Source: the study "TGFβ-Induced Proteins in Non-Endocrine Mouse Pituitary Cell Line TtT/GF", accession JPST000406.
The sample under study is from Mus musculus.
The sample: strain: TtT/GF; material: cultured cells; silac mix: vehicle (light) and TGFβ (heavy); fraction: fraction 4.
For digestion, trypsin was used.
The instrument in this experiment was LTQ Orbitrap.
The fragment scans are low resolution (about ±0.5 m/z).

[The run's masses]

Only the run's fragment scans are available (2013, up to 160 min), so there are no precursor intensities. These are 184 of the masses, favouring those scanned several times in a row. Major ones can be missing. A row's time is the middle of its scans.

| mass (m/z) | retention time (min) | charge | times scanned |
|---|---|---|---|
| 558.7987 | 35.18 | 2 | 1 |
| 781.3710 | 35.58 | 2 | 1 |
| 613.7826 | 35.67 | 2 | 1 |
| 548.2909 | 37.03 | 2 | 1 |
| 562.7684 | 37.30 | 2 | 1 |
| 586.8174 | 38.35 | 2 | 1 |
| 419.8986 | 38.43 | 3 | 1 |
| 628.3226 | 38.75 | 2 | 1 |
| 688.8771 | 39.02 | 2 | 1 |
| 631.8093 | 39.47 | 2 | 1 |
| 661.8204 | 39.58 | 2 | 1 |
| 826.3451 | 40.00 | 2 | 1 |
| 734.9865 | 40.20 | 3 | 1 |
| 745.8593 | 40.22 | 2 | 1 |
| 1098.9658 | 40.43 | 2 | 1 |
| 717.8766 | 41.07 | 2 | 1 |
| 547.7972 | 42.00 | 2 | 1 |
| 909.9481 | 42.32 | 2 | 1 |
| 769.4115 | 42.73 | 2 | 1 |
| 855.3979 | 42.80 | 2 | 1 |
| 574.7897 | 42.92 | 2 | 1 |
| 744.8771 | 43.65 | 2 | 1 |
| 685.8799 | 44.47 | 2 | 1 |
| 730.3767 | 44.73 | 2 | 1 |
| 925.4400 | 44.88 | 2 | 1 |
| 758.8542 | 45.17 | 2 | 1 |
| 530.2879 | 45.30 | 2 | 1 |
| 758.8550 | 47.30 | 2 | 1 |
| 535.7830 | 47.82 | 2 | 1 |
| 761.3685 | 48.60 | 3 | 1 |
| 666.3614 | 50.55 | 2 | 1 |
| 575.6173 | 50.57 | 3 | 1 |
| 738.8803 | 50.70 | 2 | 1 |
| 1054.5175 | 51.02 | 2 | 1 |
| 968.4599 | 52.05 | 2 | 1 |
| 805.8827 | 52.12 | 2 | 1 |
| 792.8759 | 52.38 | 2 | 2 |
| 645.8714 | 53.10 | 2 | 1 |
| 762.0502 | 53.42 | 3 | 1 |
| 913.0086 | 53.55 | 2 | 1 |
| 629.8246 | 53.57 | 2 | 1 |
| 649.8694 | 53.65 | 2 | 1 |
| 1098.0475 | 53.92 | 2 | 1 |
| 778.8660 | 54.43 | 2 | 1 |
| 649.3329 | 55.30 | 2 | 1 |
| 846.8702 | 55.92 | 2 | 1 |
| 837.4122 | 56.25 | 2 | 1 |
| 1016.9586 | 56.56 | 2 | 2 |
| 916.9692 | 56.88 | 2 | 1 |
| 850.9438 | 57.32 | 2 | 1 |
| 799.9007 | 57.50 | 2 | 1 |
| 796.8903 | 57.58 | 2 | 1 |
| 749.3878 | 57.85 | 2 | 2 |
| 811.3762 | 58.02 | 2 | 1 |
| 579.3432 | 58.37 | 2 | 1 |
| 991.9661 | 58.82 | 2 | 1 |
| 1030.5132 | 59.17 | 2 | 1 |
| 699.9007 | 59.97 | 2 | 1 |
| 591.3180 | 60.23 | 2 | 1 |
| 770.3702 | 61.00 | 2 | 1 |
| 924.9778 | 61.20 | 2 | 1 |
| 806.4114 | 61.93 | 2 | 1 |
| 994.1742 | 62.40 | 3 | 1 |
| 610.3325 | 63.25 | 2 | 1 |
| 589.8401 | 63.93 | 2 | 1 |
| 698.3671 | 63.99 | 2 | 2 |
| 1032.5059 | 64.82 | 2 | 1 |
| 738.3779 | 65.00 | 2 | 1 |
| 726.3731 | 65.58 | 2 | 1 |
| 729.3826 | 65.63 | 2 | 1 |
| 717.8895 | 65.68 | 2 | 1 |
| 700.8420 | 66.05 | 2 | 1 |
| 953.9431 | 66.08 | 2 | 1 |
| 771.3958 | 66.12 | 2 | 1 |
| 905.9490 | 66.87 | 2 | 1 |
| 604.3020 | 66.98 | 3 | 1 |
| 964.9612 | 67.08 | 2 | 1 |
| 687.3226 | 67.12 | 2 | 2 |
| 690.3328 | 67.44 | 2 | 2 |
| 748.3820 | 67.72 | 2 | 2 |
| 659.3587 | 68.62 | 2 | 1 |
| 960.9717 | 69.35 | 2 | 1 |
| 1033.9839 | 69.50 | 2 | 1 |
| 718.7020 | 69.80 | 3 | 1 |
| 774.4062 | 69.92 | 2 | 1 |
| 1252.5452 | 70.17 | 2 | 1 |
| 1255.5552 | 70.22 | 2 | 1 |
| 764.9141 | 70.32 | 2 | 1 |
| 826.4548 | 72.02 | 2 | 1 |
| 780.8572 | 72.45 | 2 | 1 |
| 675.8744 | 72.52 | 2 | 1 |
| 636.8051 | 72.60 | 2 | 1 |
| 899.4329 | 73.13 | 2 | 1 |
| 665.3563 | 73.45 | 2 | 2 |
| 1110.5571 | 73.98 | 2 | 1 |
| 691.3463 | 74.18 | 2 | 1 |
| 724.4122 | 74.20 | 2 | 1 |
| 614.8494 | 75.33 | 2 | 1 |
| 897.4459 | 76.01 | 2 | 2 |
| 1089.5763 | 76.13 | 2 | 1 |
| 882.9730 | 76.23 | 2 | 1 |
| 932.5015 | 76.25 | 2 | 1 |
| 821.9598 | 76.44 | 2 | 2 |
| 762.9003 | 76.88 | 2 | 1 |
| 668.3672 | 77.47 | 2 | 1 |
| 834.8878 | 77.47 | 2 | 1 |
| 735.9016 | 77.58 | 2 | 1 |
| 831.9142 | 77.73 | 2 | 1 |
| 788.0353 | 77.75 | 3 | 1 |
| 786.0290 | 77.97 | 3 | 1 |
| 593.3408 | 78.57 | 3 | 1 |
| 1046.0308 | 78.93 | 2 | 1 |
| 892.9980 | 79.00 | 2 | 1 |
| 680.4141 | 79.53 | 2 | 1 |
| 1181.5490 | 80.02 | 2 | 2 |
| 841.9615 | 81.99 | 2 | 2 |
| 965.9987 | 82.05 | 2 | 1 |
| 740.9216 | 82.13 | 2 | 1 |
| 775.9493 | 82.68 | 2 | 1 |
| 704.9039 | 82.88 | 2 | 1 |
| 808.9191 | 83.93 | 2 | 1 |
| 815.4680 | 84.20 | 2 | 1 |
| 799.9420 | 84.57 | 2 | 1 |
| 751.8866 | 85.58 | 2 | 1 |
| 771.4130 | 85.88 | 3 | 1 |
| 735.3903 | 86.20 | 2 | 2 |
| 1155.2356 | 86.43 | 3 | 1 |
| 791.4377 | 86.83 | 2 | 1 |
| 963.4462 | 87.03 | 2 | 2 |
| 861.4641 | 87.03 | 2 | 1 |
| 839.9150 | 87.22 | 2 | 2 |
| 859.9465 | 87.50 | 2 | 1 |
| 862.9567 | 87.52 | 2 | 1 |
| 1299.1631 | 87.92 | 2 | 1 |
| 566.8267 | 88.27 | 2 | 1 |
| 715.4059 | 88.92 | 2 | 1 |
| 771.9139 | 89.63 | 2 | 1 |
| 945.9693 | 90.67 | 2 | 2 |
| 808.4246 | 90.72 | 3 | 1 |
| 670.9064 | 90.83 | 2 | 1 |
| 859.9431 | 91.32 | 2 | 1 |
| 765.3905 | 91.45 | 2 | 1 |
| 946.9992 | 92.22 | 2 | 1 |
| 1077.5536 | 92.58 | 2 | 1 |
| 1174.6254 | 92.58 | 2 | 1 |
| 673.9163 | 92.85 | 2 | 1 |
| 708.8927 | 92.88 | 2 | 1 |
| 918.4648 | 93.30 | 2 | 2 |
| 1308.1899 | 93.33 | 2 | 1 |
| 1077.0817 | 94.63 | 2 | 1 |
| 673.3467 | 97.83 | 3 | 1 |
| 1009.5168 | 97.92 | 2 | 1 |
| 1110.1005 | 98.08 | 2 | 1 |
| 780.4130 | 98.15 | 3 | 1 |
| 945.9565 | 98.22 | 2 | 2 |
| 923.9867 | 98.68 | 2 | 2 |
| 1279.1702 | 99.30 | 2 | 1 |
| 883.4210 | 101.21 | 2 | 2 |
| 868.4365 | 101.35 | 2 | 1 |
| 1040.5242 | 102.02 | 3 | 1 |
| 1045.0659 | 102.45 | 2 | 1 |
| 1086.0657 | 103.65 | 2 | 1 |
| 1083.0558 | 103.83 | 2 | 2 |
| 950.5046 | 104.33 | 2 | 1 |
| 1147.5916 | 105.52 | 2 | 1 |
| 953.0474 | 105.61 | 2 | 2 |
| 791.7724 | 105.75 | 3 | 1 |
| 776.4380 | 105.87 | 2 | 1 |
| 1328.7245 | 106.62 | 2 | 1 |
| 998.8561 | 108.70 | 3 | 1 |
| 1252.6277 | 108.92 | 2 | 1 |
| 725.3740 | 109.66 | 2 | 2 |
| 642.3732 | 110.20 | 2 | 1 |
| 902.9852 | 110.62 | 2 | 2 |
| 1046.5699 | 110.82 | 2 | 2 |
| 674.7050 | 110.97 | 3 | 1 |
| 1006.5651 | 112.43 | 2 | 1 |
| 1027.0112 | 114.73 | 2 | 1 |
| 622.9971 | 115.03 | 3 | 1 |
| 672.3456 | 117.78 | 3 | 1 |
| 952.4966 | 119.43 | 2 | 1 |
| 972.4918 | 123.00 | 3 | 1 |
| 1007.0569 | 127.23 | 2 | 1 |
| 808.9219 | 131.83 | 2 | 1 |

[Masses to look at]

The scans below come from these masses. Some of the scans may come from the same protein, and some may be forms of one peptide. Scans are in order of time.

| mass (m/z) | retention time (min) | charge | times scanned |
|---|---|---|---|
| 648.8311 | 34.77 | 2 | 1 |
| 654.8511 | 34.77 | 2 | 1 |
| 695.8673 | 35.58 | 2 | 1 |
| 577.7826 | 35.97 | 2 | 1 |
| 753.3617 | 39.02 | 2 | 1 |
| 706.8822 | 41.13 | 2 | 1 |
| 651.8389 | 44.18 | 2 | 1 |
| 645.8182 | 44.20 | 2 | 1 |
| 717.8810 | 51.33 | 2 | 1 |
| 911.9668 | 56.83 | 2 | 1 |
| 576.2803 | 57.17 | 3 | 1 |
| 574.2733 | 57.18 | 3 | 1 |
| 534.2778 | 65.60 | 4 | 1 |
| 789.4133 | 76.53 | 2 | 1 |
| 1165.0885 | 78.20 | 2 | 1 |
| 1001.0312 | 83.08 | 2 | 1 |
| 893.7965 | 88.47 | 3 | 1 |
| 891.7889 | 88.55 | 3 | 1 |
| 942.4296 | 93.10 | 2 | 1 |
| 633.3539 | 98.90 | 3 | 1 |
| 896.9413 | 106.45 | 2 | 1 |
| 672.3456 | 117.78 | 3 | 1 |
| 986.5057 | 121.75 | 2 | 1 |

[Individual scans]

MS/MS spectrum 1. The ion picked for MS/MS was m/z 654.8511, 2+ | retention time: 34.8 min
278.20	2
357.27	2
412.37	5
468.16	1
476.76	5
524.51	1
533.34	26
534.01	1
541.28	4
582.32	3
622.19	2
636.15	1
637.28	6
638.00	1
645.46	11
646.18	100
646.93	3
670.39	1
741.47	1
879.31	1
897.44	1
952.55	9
Marked peaks:
- y2, 278.20
- b3, 357.27
- y3, 412.37
- y8^2, 476.76
- y9^2, 533.34
- y4, 541.28
- p-18^2, 646.18
- b8, 897.44
- y8, 952.55
Best hit: QDLPNAEEK(+6)PR(+6), near certain, 99%
Protein: Heat shock protein 105 kDa (Hsph1, Q61699)

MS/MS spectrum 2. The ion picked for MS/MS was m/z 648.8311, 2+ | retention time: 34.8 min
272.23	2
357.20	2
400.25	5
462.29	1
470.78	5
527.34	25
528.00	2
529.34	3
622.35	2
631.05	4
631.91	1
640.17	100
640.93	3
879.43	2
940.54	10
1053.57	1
Compared with scan 1, this peptide measures about 12.04 Da lighter. Shared peaks include that scan's b3. Shifted by that mass, divided by the ion's charge: that scan's y3 to 400.25, y4 to 529.34, y8 to 940.54, y8^2 to 470.78, y9^2 to 527.34.
Marked peaks:
- y2, 272.23
- b3, 357.20
- y3, 400.25
- y8^2, 470.78
- y9^2, 527.34
- y4, 529.34
- b6-17, 622.35
- p-18^2, 640.17
- b8-18, 879.43
- y8, 940.54
- y9, 1053.57
Best hit: QDLPNAEEKPR, near certain, 99%
Protein: Heat shock protein 105 kDa (Hsph1, Q61699)

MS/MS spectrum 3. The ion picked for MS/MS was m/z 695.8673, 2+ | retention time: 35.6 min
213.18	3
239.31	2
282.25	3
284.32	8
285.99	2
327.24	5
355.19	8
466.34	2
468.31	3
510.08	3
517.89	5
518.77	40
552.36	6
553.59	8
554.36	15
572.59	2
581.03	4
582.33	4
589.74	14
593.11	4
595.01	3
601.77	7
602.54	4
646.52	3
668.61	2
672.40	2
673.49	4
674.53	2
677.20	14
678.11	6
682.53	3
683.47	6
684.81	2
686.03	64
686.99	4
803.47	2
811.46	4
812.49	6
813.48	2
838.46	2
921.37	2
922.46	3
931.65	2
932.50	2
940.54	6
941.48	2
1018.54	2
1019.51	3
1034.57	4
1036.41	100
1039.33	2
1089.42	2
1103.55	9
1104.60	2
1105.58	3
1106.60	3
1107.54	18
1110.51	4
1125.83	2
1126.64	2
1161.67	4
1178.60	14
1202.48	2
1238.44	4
Marked peaks:
- b2, 213.18
- b3, 284.32
- a4, 327.24
- b4, 355.19
- y4, 466.34
- y9^2, 518.77
- a6, 552.36
- y5, 553.59
- y10^2, 554.36
- y11^2, 589.74
- y12^2, 646.52
- y6, 682.53
- y7, 811.46
- b8, 838.46
- y8-17, 922.46
- y9-18, 1018.54
- y9-17, 1019.51
- y9, 1036.41
- b10, 1039.33
- y10, 1107.54
- b11, 1110.51
- y11-17, 1161.67
- y11, 1178.60
- b12, 1238.44
Best hit: VLAAPQEESNAQK(+6), near certain, 99%
Protein: Lipid droplet-associated hydrolase (Ldah, Q8BVA5)

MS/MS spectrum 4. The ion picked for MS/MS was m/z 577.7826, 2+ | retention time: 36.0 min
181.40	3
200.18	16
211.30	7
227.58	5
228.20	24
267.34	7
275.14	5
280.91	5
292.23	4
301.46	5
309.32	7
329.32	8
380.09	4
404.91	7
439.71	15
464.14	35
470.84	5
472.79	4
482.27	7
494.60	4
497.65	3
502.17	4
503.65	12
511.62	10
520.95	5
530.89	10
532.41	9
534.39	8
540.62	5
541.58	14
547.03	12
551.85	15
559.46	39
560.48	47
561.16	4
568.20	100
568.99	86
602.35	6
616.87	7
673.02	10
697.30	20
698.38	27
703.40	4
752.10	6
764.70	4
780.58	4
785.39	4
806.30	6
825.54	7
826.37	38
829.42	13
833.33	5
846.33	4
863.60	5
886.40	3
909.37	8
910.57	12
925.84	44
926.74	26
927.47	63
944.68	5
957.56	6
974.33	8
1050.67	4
Marked peaks:
- a2, 200.18
- b2, 228.20
- y2-17, 292.23
- y2, 309.32
- b3, 329.32
- y7^2, 464.14
- y8^2, 520.95
- b6-18, 697.30
- y5, 698.38
- y6, 826.37
- b7-17, 829.42
- b7, 846.33
- y7-18, 909.37
- y7, 927.47
- b8, 974.33
Best hit: NLTQEEMQR(+6), near certain, 99%
Protein: Eukaryotic translation initiation factor 3 subunit A (Eif3a, P23116)

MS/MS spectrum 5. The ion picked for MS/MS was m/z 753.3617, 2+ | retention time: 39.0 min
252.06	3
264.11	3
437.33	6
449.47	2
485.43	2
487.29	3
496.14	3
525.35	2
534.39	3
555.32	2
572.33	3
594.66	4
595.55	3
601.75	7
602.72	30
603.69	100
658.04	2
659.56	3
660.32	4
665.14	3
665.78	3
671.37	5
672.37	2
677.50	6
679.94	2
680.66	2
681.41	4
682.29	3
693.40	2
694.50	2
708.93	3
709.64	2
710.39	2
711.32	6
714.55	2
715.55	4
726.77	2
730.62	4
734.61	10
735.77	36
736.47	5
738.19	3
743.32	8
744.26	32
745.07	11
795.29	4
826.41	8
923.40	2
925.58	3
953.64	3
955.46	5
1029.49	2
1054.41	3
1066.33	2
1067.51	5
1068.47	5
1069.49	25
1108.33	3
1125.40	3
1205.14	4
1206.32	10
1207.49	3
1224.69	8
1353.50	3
Marked peaks:
- y2-18, 264.11
- b3, 437.33
- b4-17, 534.39
- y10^2, 603.69
- y6-18, 693.40
- y6, 711.32
- p-18^2, 744.26
- b6, 795.29
- y7, 826.41
- b7, 923.40
- y8, 955.46
- b8, 1054.41
- y9, 1069.49
- b9, 1125.40
- y10, 1206.32
- b10, 1224.69
- b11, 1353.50
Best hit: WLHNEDQMAVEK(+6), near certain, 99%
Protein: Transaldolase (Taldo1, Q93092)

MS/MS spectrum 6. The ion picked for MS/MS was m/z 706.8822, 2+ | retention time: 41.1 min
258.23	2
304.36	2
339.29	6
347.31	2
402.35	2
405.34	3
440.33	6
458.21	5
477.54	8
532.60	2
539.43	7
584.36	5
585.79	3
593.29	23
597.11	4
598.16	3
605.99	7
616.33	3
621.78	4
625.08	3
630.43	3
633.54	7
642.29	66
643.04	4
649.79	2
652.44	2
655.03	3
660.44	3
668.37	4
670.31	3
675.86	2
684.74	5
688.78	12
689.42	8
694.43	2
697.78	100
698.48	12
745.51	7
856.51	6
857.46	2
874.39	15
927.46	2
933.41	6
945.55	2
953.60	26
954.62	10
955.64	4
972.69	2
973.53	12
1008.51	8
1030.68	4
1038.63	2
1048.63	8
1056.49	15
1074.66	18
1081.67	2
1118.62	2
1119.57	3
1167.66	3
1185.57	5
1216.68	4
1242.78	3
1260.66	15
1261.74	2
Marked peaks:
- y2, 339.29
- b3, 405.34
- y3, 440.33
- y4, 539.43
- b5, 616.33
- y10^2, 642.29
- y5, 668.37
- p-18^2, 697.78
- b6, 745.51
- b7-18, 856.51
- b7, 874.39
- a8, 945.55
- b8, 973.53
- y8, 1008.51
- b9-18, 1056.49
- b9, 1074.66
- b10-18, 1242.78
- b10, 1260.66
- b10 iso1, 1261.74
Best hit: ELR(+6)PNEEVTWK(+6), near certain, 99%
Protein: NADH dehydrogenase [ubiquinone] 1 beta subcomplex subunit 1 (Ndufb1, P0DN34)

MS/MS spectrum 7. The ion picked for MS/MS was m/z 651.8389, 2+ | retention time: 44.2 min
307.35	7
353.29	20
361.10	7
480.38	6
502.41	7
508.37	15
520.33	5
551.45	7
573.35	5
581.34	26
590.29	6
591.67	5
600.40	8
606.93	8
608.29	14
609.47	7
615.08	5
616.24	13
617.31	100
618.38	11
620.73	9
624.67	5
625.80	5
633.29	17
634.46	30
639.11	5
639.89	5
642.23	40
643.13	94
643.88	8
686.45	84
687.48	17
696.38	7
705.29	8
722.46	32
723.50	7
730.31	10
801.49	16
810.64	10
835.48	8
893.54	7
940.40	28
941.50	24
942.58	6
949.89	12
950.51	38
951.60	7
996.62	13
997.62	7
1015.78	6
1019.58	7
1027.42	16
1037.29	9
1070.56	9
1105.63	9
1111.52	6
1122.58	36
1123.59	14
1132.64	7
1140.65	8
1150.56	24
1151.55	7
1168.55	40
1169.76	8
Marked peaks:
- b3, 307.35
- y3, 353.29
- y5, 581.34
- b5-17, 590.29
- p-18^2, 643.13
- y6, 696.38
- b6-17, 705.29
- b6, 722.46
- b6 iso1, 723.50
- b7, 835.48
- b8, 950.51
- b8 iso1, 951.60
- y8, 996.62
- y8 iso1, 997.62
- b9-18, 1019.58
- y9, 1111.52
- b10-18, 1132.64
- b10, 1150.56
- y10, 1168.55
Best hit: K(+6)GDWNDIDSIK(+6), near certain, 99%
Protein: Polypeptide N-acetylgalactosaminyltransferase 2 (Galnt2, Q6PB93)

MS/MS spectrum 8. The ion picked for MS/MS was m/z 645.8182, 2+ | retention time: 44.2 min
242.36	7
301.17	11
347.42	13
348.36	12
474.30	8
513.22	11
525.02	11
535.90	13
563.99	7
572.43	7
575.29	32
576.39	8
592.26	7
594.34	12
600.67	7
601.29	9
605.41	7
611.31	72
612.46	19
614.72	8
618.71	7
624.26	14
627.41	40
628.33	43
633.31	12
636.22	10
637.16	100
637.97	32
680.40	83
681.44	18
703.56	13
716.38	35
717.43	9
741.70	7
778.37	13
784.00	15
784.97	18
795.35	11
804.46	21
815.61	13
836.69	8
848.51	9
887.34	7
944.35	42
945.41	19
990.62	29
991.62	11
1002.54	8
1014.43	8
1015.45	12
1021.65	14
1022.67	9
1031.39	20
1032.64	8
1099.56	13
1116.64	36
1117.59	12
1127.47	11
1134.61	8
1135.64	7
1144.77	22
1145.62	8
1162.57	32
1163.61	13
Marked peaks:
- y2-18, 242.36
- b3, 301.17
- y3, 347.42
- y5, 575.29
- y5 iso1, 576.39
- b5, 601.29
- p-18^2, 637.16
- b6, 716.38
- b6 iso1, 717.43
- y7, 804.46
- b8, 944.35
- b8 iso1, 945.41
- y8, 990.62
- y8 iso1, 991.62
- b9-17, 1014.43
- b9, 1031.39
- b10-17, 1127.47
- y10, 1162.57
- y10 iso1, 1163.61
Best hit: KGDWNDIDSIK, near certain, 99%
Protein: Polypeptide N-acetylgalactosaminyltransferase 2 (Galnt2, Q6PB93)

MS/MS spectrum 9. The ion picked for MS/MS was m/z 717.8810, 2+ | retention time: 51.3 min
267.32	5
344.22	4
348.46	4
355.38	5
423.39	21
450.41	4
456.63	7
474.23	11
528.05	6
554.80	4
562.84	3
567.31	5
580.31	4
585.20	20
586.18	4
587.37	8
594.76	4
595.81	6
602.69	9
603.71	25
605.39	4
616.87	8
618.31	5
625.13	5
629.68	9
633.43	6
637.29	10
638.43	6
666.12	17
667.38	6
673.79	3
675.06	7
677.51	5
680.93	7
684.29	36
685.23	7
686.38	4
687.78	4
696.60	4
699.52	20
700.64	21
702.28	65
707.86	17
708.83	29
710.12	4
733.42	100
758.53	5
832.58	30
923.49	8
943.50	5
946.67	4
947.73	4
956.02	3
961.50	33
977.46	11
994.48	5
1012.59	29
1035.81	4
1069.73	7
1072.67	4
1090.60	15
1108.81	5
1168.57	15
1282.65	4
Marked peaks:
- y2, 267.32
- y4, 423.39
- b5, 474.23
- b6-18, 585.20
- b6-18 iso1, 586.18
- y11^2, 602.69
- y6-18, 618.31
- b7-18, 684.29
- b7-18 iso1, 685.23
- b7, 702.28
- p-18^2, 708.83
- y7, 733.42
- y8, 832.58
- y9-18, 943.50
- y9, 961.50
- b10-18, 994.48
- b10, 1012.59
- y10-18, 1072.67
- y10, 1090.60
- b12, 1168.57
- b13, 1282.65
Best hit: SGSLEEVPNVGVNK(+6), near certain, 99%
Protein: Biliverdin reductase A (Blvra, Q9CY64)

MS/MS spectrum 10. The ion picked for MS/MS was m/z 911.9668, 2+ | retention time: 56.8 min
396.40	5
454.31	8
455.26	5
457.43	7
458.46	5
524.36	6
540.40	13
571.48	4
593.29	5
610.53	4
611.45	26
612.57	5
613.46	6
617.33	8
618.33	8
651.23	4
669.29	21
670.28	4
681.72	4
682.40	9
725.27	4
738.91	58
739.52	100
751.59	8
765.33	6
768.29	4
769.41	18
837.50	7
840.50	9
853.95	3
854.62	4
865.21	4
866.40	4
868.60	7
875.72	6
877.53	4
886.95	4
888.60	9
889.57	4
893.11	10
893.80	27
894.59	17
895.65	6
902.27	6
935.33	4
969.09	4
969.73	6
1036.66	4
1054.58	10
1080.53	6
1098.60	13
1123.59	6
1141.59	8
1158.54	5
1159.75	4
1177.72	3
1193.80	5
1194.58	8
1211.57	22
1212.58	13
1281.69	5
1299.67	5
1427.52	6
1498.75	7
Marked peaks:
- y4, 396.40
- y5, 524.36
- y6-18, 593.29
- y6, 611.45
- y6 iso1, 612.57
- y7, 682.40
- y8, 769.41
- b8-17, 837.50
- y9, 840.50
- b8, 854.62
- b10-18, 1036.66
- b10, 1054.58
- y11-18, 1080.53
- y11, 1098.60
- b11-18, 1123.59
- b11, 1141.59
- b12-18 or y12-17, 1194.58
- y12, 1211.57
- b13-18, 1281.69
- b13, 1299.67
- b15, 1498.75
Best hit: TSNPLVLEEASASQAGSR(+6), near certain, 99%
Protein: ATP-binding cassette sub-family F member 3 (Abcf3, Q8K268)

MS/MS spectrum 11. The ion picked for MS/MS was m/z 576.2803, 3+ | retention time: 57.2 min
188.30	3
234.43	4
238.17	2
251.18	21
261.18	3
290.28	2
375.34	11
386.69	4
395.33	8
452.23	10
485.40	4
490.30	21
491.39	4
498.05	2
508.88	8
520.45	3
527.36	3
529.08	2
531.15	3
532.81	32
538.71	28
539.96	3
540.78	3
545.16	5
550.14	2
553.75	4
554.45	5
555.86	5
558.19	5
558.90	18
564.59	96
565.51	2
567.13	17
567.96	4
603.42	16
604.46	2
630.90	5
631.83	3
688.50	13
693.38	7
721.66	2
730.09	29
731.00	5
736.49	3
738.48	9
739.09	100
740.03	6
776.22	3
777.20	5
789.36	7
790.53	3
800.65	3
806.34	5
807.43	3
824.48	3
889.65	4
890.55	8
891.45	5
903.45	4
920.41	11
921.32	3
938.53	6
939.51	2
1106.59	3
Marked peaks:
- y2, 238.17
- b2, 251.18
- y3, 375.34
- y7^2, 452.23
- y4, 490.30
- y4 iso1, 491.39
- y8^2, 508.88
- y13-18^3, 532.81
- y13^3, 538.71
- y9-18^2, 564.59
- y5, 603.42
- y5 iso1, 604.46
- y10^2, 630.90
- y11^2, 688.50
- b6-18, 693.38
- y12-18^2, 730.09
- y12^2, 739.09
- b7, 824.48
- y7, 903.45
- b8-18, 920.41
- b8-18 iso1, 921.32
- b8, 938.53
- b8 iso1, 939.51
- b9-18, 1106.59
Best hit: LHTDDELNWLDHGR(+6), near certain, 99%
Protein: Talin-1 (Tln1, P26039)

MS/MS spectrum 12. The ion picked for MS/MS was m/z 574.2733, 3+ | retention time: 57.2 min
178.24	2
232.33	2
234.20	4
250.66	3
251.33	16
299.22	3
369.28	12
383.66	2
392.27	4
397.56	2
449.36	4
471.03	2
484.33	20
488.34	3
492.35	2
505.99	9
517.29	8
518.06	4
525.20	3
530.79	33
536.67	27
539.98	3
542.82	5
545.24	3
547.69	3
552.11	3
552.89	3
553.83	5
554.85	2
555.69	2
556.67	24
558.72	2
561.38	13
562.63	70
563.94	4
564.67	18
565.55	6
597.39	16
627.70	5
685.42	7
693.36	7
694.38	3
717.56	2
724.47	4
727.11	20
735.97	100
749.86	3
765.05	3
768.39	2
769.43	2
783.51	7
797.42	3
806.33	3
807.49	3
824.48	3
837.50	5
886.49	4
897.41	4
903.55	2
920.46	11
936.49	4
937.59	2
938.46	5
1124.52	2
Relative to scan 11, this peptide measures about 6.02 Da lighter. Recurring here: scan 11's b2, b7 and b8. Moved by the same mass, divided by the ion's charge: scan 11's y2 to 232.33, y3 to 369.28, y4 to 484.33, y5 to 597.39, y8^2 to 505.99.
Marked peaks:
- y2, 232.33
- b2, 251.33
- y3, 369.28
- y6^2, 392.27
- y4, 484.33
- y8^2, 505.99
- y13-18^3, 530.79
- y13^3, 536.67
- y9-18^2, 561.38
- b9^2, 562.63
- y5, 597.39
- y11^2, 685.42
- b6-18, 693.36
- b6-18 iso1, 694.38
- y12-18^2, 727.11
- y12^2, 735.97
- y6, 783.51
- b7, 824.48
- b8-18, 920.46
- b8, 938.46
- b9, 1124.52
Best hit: LHTDDELNWLDHGR, near certain, 99%
Protein: Talin-1 (Tln1, P26039)

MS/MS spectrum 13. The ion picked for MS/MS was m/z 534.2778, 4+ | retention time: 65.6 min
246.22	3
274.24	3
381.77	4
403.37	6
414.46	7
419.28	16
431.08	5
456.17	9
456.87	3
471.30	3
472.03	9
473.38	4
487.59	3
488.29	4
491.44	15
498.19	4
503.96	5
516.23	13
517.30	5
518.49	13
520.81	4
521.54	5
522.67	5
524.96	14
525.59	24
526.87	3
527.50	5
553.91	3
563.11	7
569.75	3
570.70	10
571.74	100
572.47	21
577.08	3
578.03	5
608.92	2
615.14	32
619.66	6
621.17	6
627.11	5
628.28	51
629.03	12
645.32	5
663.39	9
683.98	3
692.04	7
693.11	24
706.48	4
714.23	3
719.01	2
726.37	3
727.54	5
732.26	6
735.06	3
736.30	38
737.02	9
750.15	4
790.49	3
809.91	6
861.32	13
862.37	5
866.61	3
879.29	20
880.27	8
Marked peaks:
- y10^3, 419.28
- y7^2, 472.03
- y12^3, 491.44
- b4, 516.23
- b4 iso1, 517.30
- y9^2, 571.74
- y15-18^3, 615.14
- y10^2, 628.28
- b5, 663.39
- y11^2 or y5, 693.11
- y12^2, 736.30
- y13^2, 809.91
- b7-18, 861.32
- b7-18 iso1, 862.37
- y14^2, 866.61
- b7, 879.29
- b7 iso1, 880.27
Best hit: C(cam)LELFSELAEDK(+6)ENYK(+6)K(+6), near certain, 99%
Protein: Heat shock protein HSP 90-beta (Hsp90ab1, P11499)

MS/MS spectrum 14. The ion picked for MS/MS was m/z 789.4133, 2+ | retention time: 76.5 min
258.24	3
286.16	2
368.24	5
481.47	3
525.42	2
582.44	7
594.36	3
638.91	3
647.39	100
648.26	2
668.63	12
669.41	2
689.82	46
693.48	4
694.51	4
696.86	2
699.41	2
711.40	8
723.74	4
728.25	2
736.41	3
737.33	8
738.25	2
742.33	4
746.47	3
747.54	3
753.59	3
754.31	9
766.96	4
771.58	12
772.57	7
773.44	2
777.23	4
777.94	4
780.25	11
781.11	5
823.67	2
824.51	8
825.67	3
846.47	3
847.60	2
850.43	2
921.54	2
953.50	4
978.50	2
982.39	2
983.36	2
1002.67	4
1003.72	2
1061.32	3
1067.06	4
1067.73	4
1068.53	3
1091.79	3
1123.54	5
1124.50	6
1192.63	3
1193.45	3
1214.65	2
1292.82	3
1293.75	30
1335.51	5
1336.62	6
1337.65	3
Marked peaks:
- y3, 368.24
- y5, 582.44
- y11^2, 689.82
- y6-18, 693.48
- y6, 711.40
- b6-18, 736.41
- b6-17, 737.33
- b6-17 iso1, 738.25
- b6, 754.31
- p-18^2, 780.25
- y7, 824.51
- y7 iso1, 825.67
- b7-17, 850.43
- y8, 953.50
- b8-18, 978.50
- b10-18, 1192.63
- b10-18 iso1, 1193.45
- y10, 1214.65
Best hit: LSYFNELETINTK(+6), near certain, 99%
Protein: Conserved oligomeric Golgi complex subunit 3 (Cog3, Q8CI04)

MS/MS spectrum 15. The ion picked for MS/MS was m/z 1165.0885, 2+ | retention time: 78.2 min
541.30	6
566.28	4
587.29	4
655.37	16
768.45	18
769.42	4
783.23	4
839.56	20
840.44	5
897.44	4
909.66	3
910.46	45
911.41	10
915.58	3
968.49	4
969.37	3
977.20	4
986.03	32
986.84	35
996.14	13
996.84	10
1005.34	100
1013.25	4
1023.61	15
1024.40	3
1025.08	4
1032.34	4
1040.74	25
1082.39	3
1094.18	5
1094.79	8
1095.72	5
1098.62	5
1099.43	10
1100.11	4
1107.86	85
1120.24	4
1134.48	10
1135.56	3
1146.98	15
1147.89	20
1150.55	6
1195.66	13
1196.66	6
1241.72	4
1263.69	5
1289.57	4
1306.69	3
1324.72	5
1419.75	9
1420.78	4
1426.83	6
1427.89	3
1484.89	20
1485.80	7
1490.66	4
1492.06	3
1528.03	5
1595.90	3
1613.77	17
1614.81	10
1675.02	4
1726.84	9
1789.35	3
Marked peaks:
- y4, 541.30
- y5, 655.37
- y6, 768.45
- y6 iso1, 769.42
- y7, 839.56
- y7 iso1, 840.44
- y8, 910.46
- y8 iso1, 911.41
- y18-18^2, 996.14
- y18^2 or b9, 1005.34
- y9, 1023.61
- y19^2, 1040.74
- y10, 1094.79
- y10 iso1, 1095.72
- y20-18^2, 1098.62
- y20^2, 1107.86
- b10, 1134.48
- b10 iso1, 1135.56
- y11, 1195.66
- y11 iso1, 1196.66
- b12-17, 1289.57
- y12, 1324.72
- b13, 1419.75
- b13 iso1, 1420.78
- y13, 1484.89
- y13 iso1, 1485.80
- b14, 1490.66
- y14-18, 1595.90
- y14, 1613.77
- y14 iso1, 1614.81
- b16, 1675.02
- y15, 1726.84
Best hit: DK(+6)APGQLEC(cam)ETAIAALNSC(cam)LR(+6), near certain, 99%
Protein: Talin-1 (Tln1, P26039)

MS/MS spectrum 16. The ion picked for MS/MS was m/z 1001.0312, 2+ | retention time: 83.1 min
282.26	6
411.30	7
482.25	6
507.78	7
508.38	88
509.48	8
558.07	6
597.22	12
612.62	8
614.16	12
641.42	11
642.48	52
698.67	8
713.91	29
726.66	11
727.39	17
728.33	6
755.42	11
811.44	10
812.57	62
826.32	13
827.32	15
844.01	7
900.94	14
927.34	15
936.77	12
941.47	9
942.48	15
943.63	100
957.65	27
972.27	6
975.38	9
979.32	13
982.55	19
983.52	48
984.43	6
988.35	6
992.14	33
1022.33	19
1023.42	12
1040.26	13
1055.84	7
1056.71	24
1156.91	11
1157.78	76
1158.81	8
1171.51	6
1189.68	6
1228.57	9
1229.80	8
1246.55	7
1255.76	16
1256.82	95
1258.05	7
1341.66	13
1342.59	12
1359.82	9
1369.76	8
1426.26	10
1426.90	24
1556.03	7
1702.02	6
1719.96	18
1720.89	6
Marked peaks:
- y2, 282.26
- y3, 411.30
- y4, 508.38
- y4 iso1, 509.48
- b6-18, 614.16
- y5, 642.48
- y13^2, 713.91
- b7-18, 727.39
- y6, 755.42
- y7, 812.57
- b8-18, 826.32
- b8-17, 827.32
- y15^2, 844.01
- y16^2, 900.94
- y17^2, 936.77
- y8, 943.63
- p-18^2, 992.14
- y9, 1056.71
- y10, 1157.78
- y10 iso1, 1158.81
- b11-18, 1171.51
- b11, 1189.68
- b12-18, 1228.57
- b12, 1246.55
- y11, 1256.82
- b13-18, 1341.66
- b13-18 iso1, 1342.59
- b13, 1359.82
- y12, 1369.76
- y13, 1426.90
- y14, 1556.03
- b16-18, 1702.02
- b16, 1719.96
- b16 iso1, 1720.89
Best hit: EANMEGIVTIMGLK(+6)PETR(+6), near certain, 99%
Protein: Neural cell adhesion molecule 1 (Ncam1, P13595)

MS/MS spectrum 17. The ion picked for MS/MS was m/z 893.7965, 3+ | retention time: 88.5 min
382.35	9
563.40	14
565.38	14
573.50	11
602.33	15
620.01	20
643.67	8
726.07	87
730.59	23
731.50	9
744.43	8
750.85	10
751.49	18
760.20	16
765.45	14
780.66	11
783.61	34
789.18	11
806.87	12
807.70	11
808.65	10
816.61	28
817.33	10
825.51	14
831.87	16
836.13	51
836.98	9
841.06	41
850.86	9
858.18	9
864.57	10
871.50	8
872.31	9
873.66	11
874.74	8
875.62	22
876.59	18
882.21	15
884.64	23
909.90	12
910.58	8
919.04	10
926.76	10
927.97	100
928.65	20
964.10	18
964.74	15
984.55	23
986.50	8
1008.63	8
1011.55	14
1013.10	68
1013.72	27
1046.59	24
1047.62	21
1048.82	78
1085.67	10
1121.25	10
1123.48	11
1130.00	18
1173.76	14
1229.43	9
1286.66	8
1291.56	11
Marked peaks:
- y7^2, 382.35
- y11^2, 563.40
- y5, 565.38
- y12^2, 620.01
- y14^2, 726.07
- y15^2, 783.61
- b8, 825.51
- y16^2, 841.06
- y17^2, 884.64
- y18^2, 927.97
- y19^2, 984.55
- b20^2, 1008.63
- y20^2, 1013.10
- y21^2, 1048.82
- y22^2, 1130.00
- y23^2, 1173.76
- b12, 1229.43
Best hit: VSFSYAGLSSDDPDLGPAHVVTVIAR(+6), near certain, 99%
Protein: Transmembrane protein 43 (Tmem43, Q9DBS1)

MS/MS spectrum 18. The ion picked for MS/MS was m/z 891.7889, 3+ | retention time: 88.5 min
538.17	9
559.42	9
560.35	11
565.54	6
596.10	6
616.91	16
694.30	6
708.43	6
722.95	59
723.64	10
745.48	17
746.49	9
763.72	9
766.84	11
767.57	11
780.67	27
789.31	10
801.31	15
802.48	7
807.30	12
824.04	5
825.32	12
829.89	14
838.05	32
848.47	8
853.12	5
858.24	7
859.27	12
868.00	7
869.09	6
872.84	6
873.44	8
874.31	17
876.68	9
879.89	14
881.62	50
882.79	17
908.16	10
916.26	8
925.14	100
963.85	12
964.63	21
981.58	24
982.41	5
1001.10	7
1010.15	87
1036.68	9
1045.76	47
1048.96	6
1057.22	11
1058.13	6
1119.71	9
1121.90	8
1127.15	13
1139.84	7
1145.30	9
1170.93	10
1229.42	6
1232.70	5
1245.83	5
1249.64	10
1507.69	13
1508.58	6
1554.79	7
Relative to scan 17, the neutral mass is about 6.02 Da lighter. Recurring here: that scan's b8 and b12. Shifted by that mass, divided by the ion's charge: that scan's y5 to 559.42, y11^2 to 560.35, y14^2 to 722.95, y15^2 to 780.67, y16^2 to 838.05.
Marked peaks:
- y5, 559.42
- y11^2, 560.35
- b7-18, 694.30
- y14^2, 722.95
- y15^2, 780.67
- b8-18, 807.30
- b8, 825.32
- y16^2, 838.05
- y17^2, 881.62
- y18^2, 925.14
- y19^2 or b10-18, 981.58
- y20-18^2, 1001.10
- y20^2, 1010.15
- y21-18^2, 1036.68
- y21^2, 1045.76
- b21-18^2, 1048.96
- y11, 1119.71
- y22^2, 1127.15
- y23^2, 1170.93
- b12, 1229.42
- y12, 1232.70
- b15, 1554.79
Best hit: VSFSYAGLSSDDPDLGPAHVVTVIAR, near certain, 99%
Protein: Transmembrane protein 43 (Tmem43, Q9DBS1)

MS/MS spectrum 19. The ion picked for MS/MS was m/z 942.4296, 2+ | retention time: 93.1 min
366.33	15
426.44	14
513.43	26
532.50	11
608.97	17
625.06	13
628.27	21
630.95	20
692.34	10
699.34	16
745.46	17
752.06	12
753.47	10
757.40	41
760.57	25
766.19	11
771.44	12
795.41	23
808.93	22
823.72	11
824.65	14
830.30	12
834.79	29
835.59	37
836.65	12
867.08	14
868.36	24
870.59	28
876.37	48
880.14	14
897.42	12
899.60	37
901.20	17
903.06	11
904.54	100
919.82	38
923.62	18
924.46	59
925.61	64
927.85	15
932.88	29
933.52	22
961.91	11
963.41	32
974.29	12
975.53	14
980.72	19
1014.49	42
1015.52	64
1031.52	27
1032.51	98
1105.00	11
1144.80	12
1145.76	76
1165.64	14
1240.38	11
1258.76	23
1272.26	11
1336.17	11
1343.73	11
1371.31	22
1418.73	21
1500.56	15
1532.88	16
Marked peaks:
- y3, 366.33
- y4, 513.43
- y5, 628.27
- y6, 757.40
- y7, 904.54
- p-18^2, 933.52
- b8-17, 963.41
- b8, 980.72
- y8, 1032.51
- y9, 1145.76
- y10, 1258.76
- y11, 1418.73
- y12, 1532.88
Best hit: YGMNC(cam)LIQFEDFANR(+6), near certain, 99%
Protein: NADP-dependent malic enzyme (Me1, P06801)

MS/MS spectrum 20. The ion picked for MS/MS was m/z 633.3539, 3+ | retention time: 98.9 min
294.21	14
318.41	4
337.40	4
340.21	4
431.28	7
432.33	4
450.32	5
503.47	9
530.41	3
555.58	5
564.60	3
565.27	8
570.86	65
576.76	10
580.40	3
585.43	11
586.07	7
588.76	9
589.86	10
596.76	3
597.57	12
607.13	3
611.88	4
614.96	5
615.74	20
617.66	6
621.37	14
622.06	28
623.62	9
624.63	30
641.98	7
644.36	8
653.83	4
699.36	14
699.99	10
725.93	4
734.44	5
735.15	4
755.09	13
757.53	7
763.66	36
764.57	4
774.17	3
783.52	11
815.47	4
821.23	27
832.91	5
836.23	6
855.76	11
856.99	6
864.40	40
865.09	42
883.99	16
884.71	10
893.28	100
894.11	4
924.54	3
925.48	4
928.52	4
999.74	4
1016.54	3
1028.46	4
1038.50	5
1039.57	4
Marked peaks:
- y3, 431.28
- b9^2, 450.32
- y4, 530.41
- y15-18^3 or b11^2, 570.86
- y10^2, 585.43
- y11^2, 641.98
- y5, 644.36
- y12^2, 699.36
- b14^2, 734.44
- y6, 757.53
- y13^2, 763.66
- y14^2, 821.23
- y15^2, 864.40
- y16-18^2, 883.99
- y16^2, 893.28
- y8, 999.74
- b10, 1028.46
Best hit: IGSDQDLGIELLNVLHR(+6), near certain, 99%
Protein: HEAT repeat-containing protein 5A (Heatr5a, Q5PRF0)

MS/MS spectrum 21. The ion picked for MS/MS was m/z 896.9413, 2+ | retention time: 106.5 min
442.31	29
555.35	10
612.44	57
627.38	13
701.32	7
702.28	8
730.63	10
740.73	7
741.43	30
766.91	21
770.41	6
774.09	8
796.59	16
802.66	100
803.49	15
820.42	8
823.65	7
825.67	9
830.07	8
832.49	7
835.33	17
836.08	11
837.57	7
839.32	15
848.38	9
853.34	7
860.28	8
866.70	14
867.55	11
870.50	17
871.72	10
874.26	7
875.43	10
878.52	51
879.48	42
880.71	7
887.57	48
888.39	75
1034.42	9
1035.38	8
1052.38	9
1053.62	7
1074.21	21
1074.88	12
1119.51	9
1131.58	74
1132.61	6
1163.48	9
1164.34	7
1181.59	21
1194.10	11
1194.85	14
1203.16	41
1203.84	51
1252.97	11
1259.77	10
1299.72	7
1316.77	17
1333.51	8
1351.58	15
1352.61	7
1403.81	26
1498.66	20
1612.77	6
Marked peaks:
- y3, 442.31
- y4, 555.35
- y5, 612.44
- b7-18, 701.32
- y6, 741.43
- y13^2, 766.91
- y7-18, 870.50
- b9-18, 1034.42
- b9, 1052.38
- y9, 1131.58
- y9 iso1, 1132.61
- b10-18, 1163.48
- b10-18 iso1, 1164.34
- b10, 1181.59
- y10, 1259.77
- y11-17, 1299.72
- y11, 1316.77
- b12-18, 1333.51
- b12, 1351.58
- b12 iso1, 1352.61
- y12, 1403.81
- b13, 1498.66
- b14, 1612.77
Best hit: LFESGQGWFEGLFNR(+6), near certain, 99%
Protein: MLV-related proviral Env polyprotein (P10404) (or a close relative)

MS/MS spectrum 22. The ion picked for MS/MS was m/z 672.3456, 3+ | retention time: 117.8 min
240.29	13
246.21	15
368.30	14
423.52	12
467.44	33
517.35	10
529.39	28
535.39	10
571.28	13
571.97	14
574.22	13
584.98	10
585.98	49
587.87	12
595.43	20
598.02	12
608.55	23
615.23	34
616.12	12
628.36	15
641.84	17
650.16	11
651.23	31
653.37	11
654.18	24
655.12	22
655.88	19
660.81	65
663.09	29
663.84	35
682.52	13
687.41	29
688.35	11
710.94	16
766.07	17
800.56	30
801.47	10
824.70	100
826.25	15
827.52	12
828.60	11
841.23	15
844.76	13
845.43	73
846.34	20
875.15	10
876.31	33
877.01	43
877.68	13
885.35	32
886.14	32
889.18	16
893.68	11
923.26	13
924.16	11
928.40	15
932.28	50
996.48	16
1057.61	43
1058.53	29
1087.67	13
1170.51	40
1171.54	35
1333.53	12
Marked peaks:
- y2, 240.29
- b2, 246.21
- y3, 368.30
- y7^2, 423.52
- y4, 467.44
- b9^2, 529.39
- b5, 574.22
- b10^2, 585.98
- y5, 595.43
- y10^2, 608.55
- y6, 682.52
- b6, 687.41
- b6 iso1, 688.35
- b12^2, 710.94
- b13-18^2, 766.07
- b7, 800.56
- b7 iso1, 801.47
- b14^2, 824.70
- y7-18, 827.52
- y7, 845.43
- y7 iso1, 846.34
- y15^2, 885.35
- b16-18^2, 923.26
- b8, 928.40
- b16^2, 932.28
- b9, 1057.61
- b9 iso1, 1058.53
- y9, 1087.67
- b10, 1170.51
- b10 iso1, 1171.54
Best hit: NMAEQIIQEIYSQVQSK(+6), near certain, 99%
Protein: Transketolase (Tkt, P40142)

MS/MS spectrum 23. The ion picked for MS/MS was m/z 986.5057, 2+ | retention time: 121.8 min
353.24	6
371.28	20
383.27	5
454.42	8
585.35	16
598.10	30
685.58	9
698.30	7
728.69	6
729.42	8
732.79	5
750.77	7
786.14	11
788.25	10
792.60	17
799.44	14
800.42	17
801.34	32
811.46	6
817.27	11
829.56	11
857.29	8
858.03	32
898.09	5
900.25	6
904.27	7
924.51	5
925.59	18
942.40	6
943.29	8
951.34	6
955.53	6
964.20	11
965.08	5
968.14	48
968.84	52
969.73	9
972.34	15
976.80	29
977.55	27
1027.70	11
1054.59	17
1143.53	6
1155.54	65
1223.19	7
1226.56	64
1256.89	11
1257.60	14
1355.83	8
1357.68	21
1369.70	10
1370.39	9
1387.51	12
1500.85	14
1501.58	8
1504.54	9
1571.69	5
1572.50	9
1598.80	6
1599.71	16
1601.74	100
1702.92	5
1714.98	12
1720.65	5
Marked peaks:
- b3-18, 353.24
- b3, 371.28
- y3, 383.27
- y4, 454.42
- y5, 585.35
- b5-17, 598.10
- y6, 698.30
- b6-17, 729.42
- y14-18^2, 792.60
- b7-18, 799.44
- b7-17, 800.42
- y14^2, 801.34
- y7, 811.46
- b7, 817.27
- y15^2, 858.03
- b8-18, 900.25
- y8, 925.59
- p-18^2, 977.55
- y9, 1054.59
- b10-18, 1143.53
- y10, 1155.54
- y11, 1226.56
- b11-17, 1257.60
- y12, 1357.68
- b12-18, 1369.70
- b12, 1387.51
- b13-18, 1500.85
- b13-17, 1501.58
- y13, 1504.54
- b14-18, 1571.69
- y14, 1601.74
- b15-18, 1702.92
- y15, 1714.98
- b15, 1720.65
Best hit: QELPFMATENIIMAMVK(+6), near certain, 99%
Protein: Adenylosuccinate lyase (Adsl, P54822)

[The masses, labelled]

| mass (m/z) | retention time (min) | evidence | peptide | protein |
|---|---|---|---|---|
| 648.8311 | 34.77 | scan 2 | QDLPNAEEKPR | Hsph1 |
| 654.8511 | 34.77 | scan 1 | QDLPNAEEK(+6)PR(+6) | Hsph1 |
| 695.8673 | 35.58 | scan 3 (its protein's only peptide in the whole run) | VLAAPQEESNAQK(+6) | Ldah (rests on one peptide) |
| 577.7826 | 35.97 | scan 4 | NLTQEEMQR(+6) | Eif3a |
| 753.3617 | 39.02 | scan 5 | WLHNEDQMAVEK(+6) | Taldo1 |
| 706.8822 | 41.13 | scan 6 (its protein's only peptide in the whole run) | ELR(+6)PNEEVTWK(+6) | Ndufb1 (rests on one peptide) |
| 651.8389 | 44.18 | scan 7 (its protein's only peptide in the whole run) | K(+6)GDWNDIDSIK(+6) | Galnt2 (rests on one peptide) |
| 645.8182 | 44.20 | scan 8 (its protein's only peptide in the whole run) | KGDWNDIDSIK | Galnt2 (rests on one peptide) |
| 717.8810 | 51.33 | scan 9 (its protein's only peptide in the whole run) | SGSLEEVPNVGVNK(+6) | Blvra (rests on one peptide) |
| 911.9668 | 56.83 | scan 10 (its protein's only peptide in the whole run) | TSNPLVLEEASASQAGSR(+6) | Abcf3 (rests on one peptide) |
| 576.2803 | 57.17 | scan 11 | LHTDDELNWLDHGR(+6) | Tln1 |
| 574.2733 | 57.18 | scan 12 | LHTDDELNWLDHGR | Tln1 |
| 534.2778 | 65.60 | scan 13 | C(cam)LELFSELAEDK(+6)ENYK(+6)K(+6) | Hsp90ab1 |
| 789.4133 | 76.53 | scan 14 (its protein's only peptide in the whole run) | LSYFNELETINTK(+6) | Cog3 (rests on one peptide) |
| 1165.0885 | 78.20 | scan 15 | DK(+6)APGQLEC(cam)ETAIAALNSC(cam)LR(+6) | Tln1 |
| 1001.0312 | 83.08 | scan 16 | EANMEGIVTIMGLK(+6)PETR(+6) | Ncam1 |
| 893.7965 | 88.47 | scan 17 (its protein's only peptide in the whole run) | VSFSYAGLSSDDPDLGPAHVVTVIAR(+6) | Tmem43 (rests on one peptide) |
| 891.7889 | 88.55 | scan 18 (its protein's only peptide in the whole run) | VSFSYAGLSSDDPDLGPAHVVTVIAR | Tmem43 (rests on one peptide) |
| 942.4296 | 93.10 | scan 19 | YGMNC(cam)LIQFEDFANR(+6) | Me1 |
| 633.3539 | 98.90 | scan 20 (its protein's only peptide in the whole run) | IGSDQDLGIELLNVLHR(+6) | Heatr5a (rests on one peptide) |
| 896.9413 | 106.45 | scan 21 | LFESGQGWFEGLFNR(+6) | MLV-related proviral Env polyprotein (P10404) (or a close relative) |
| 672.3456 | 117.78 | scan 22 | NMAEQIIQEIYSQVQSK(+6) | Tkt |
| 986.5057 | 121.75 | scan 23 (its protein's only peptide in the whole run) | QELPFMATENIIMAMVK(+6) | Adsl (rests on one peptide) |

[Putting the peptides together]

- Scans 11, 12 and 15: 2 peptides of Talin-1 (Tln1, P26039). These scans cover residues 165-178 and 1653-1673 of its 2541 residues.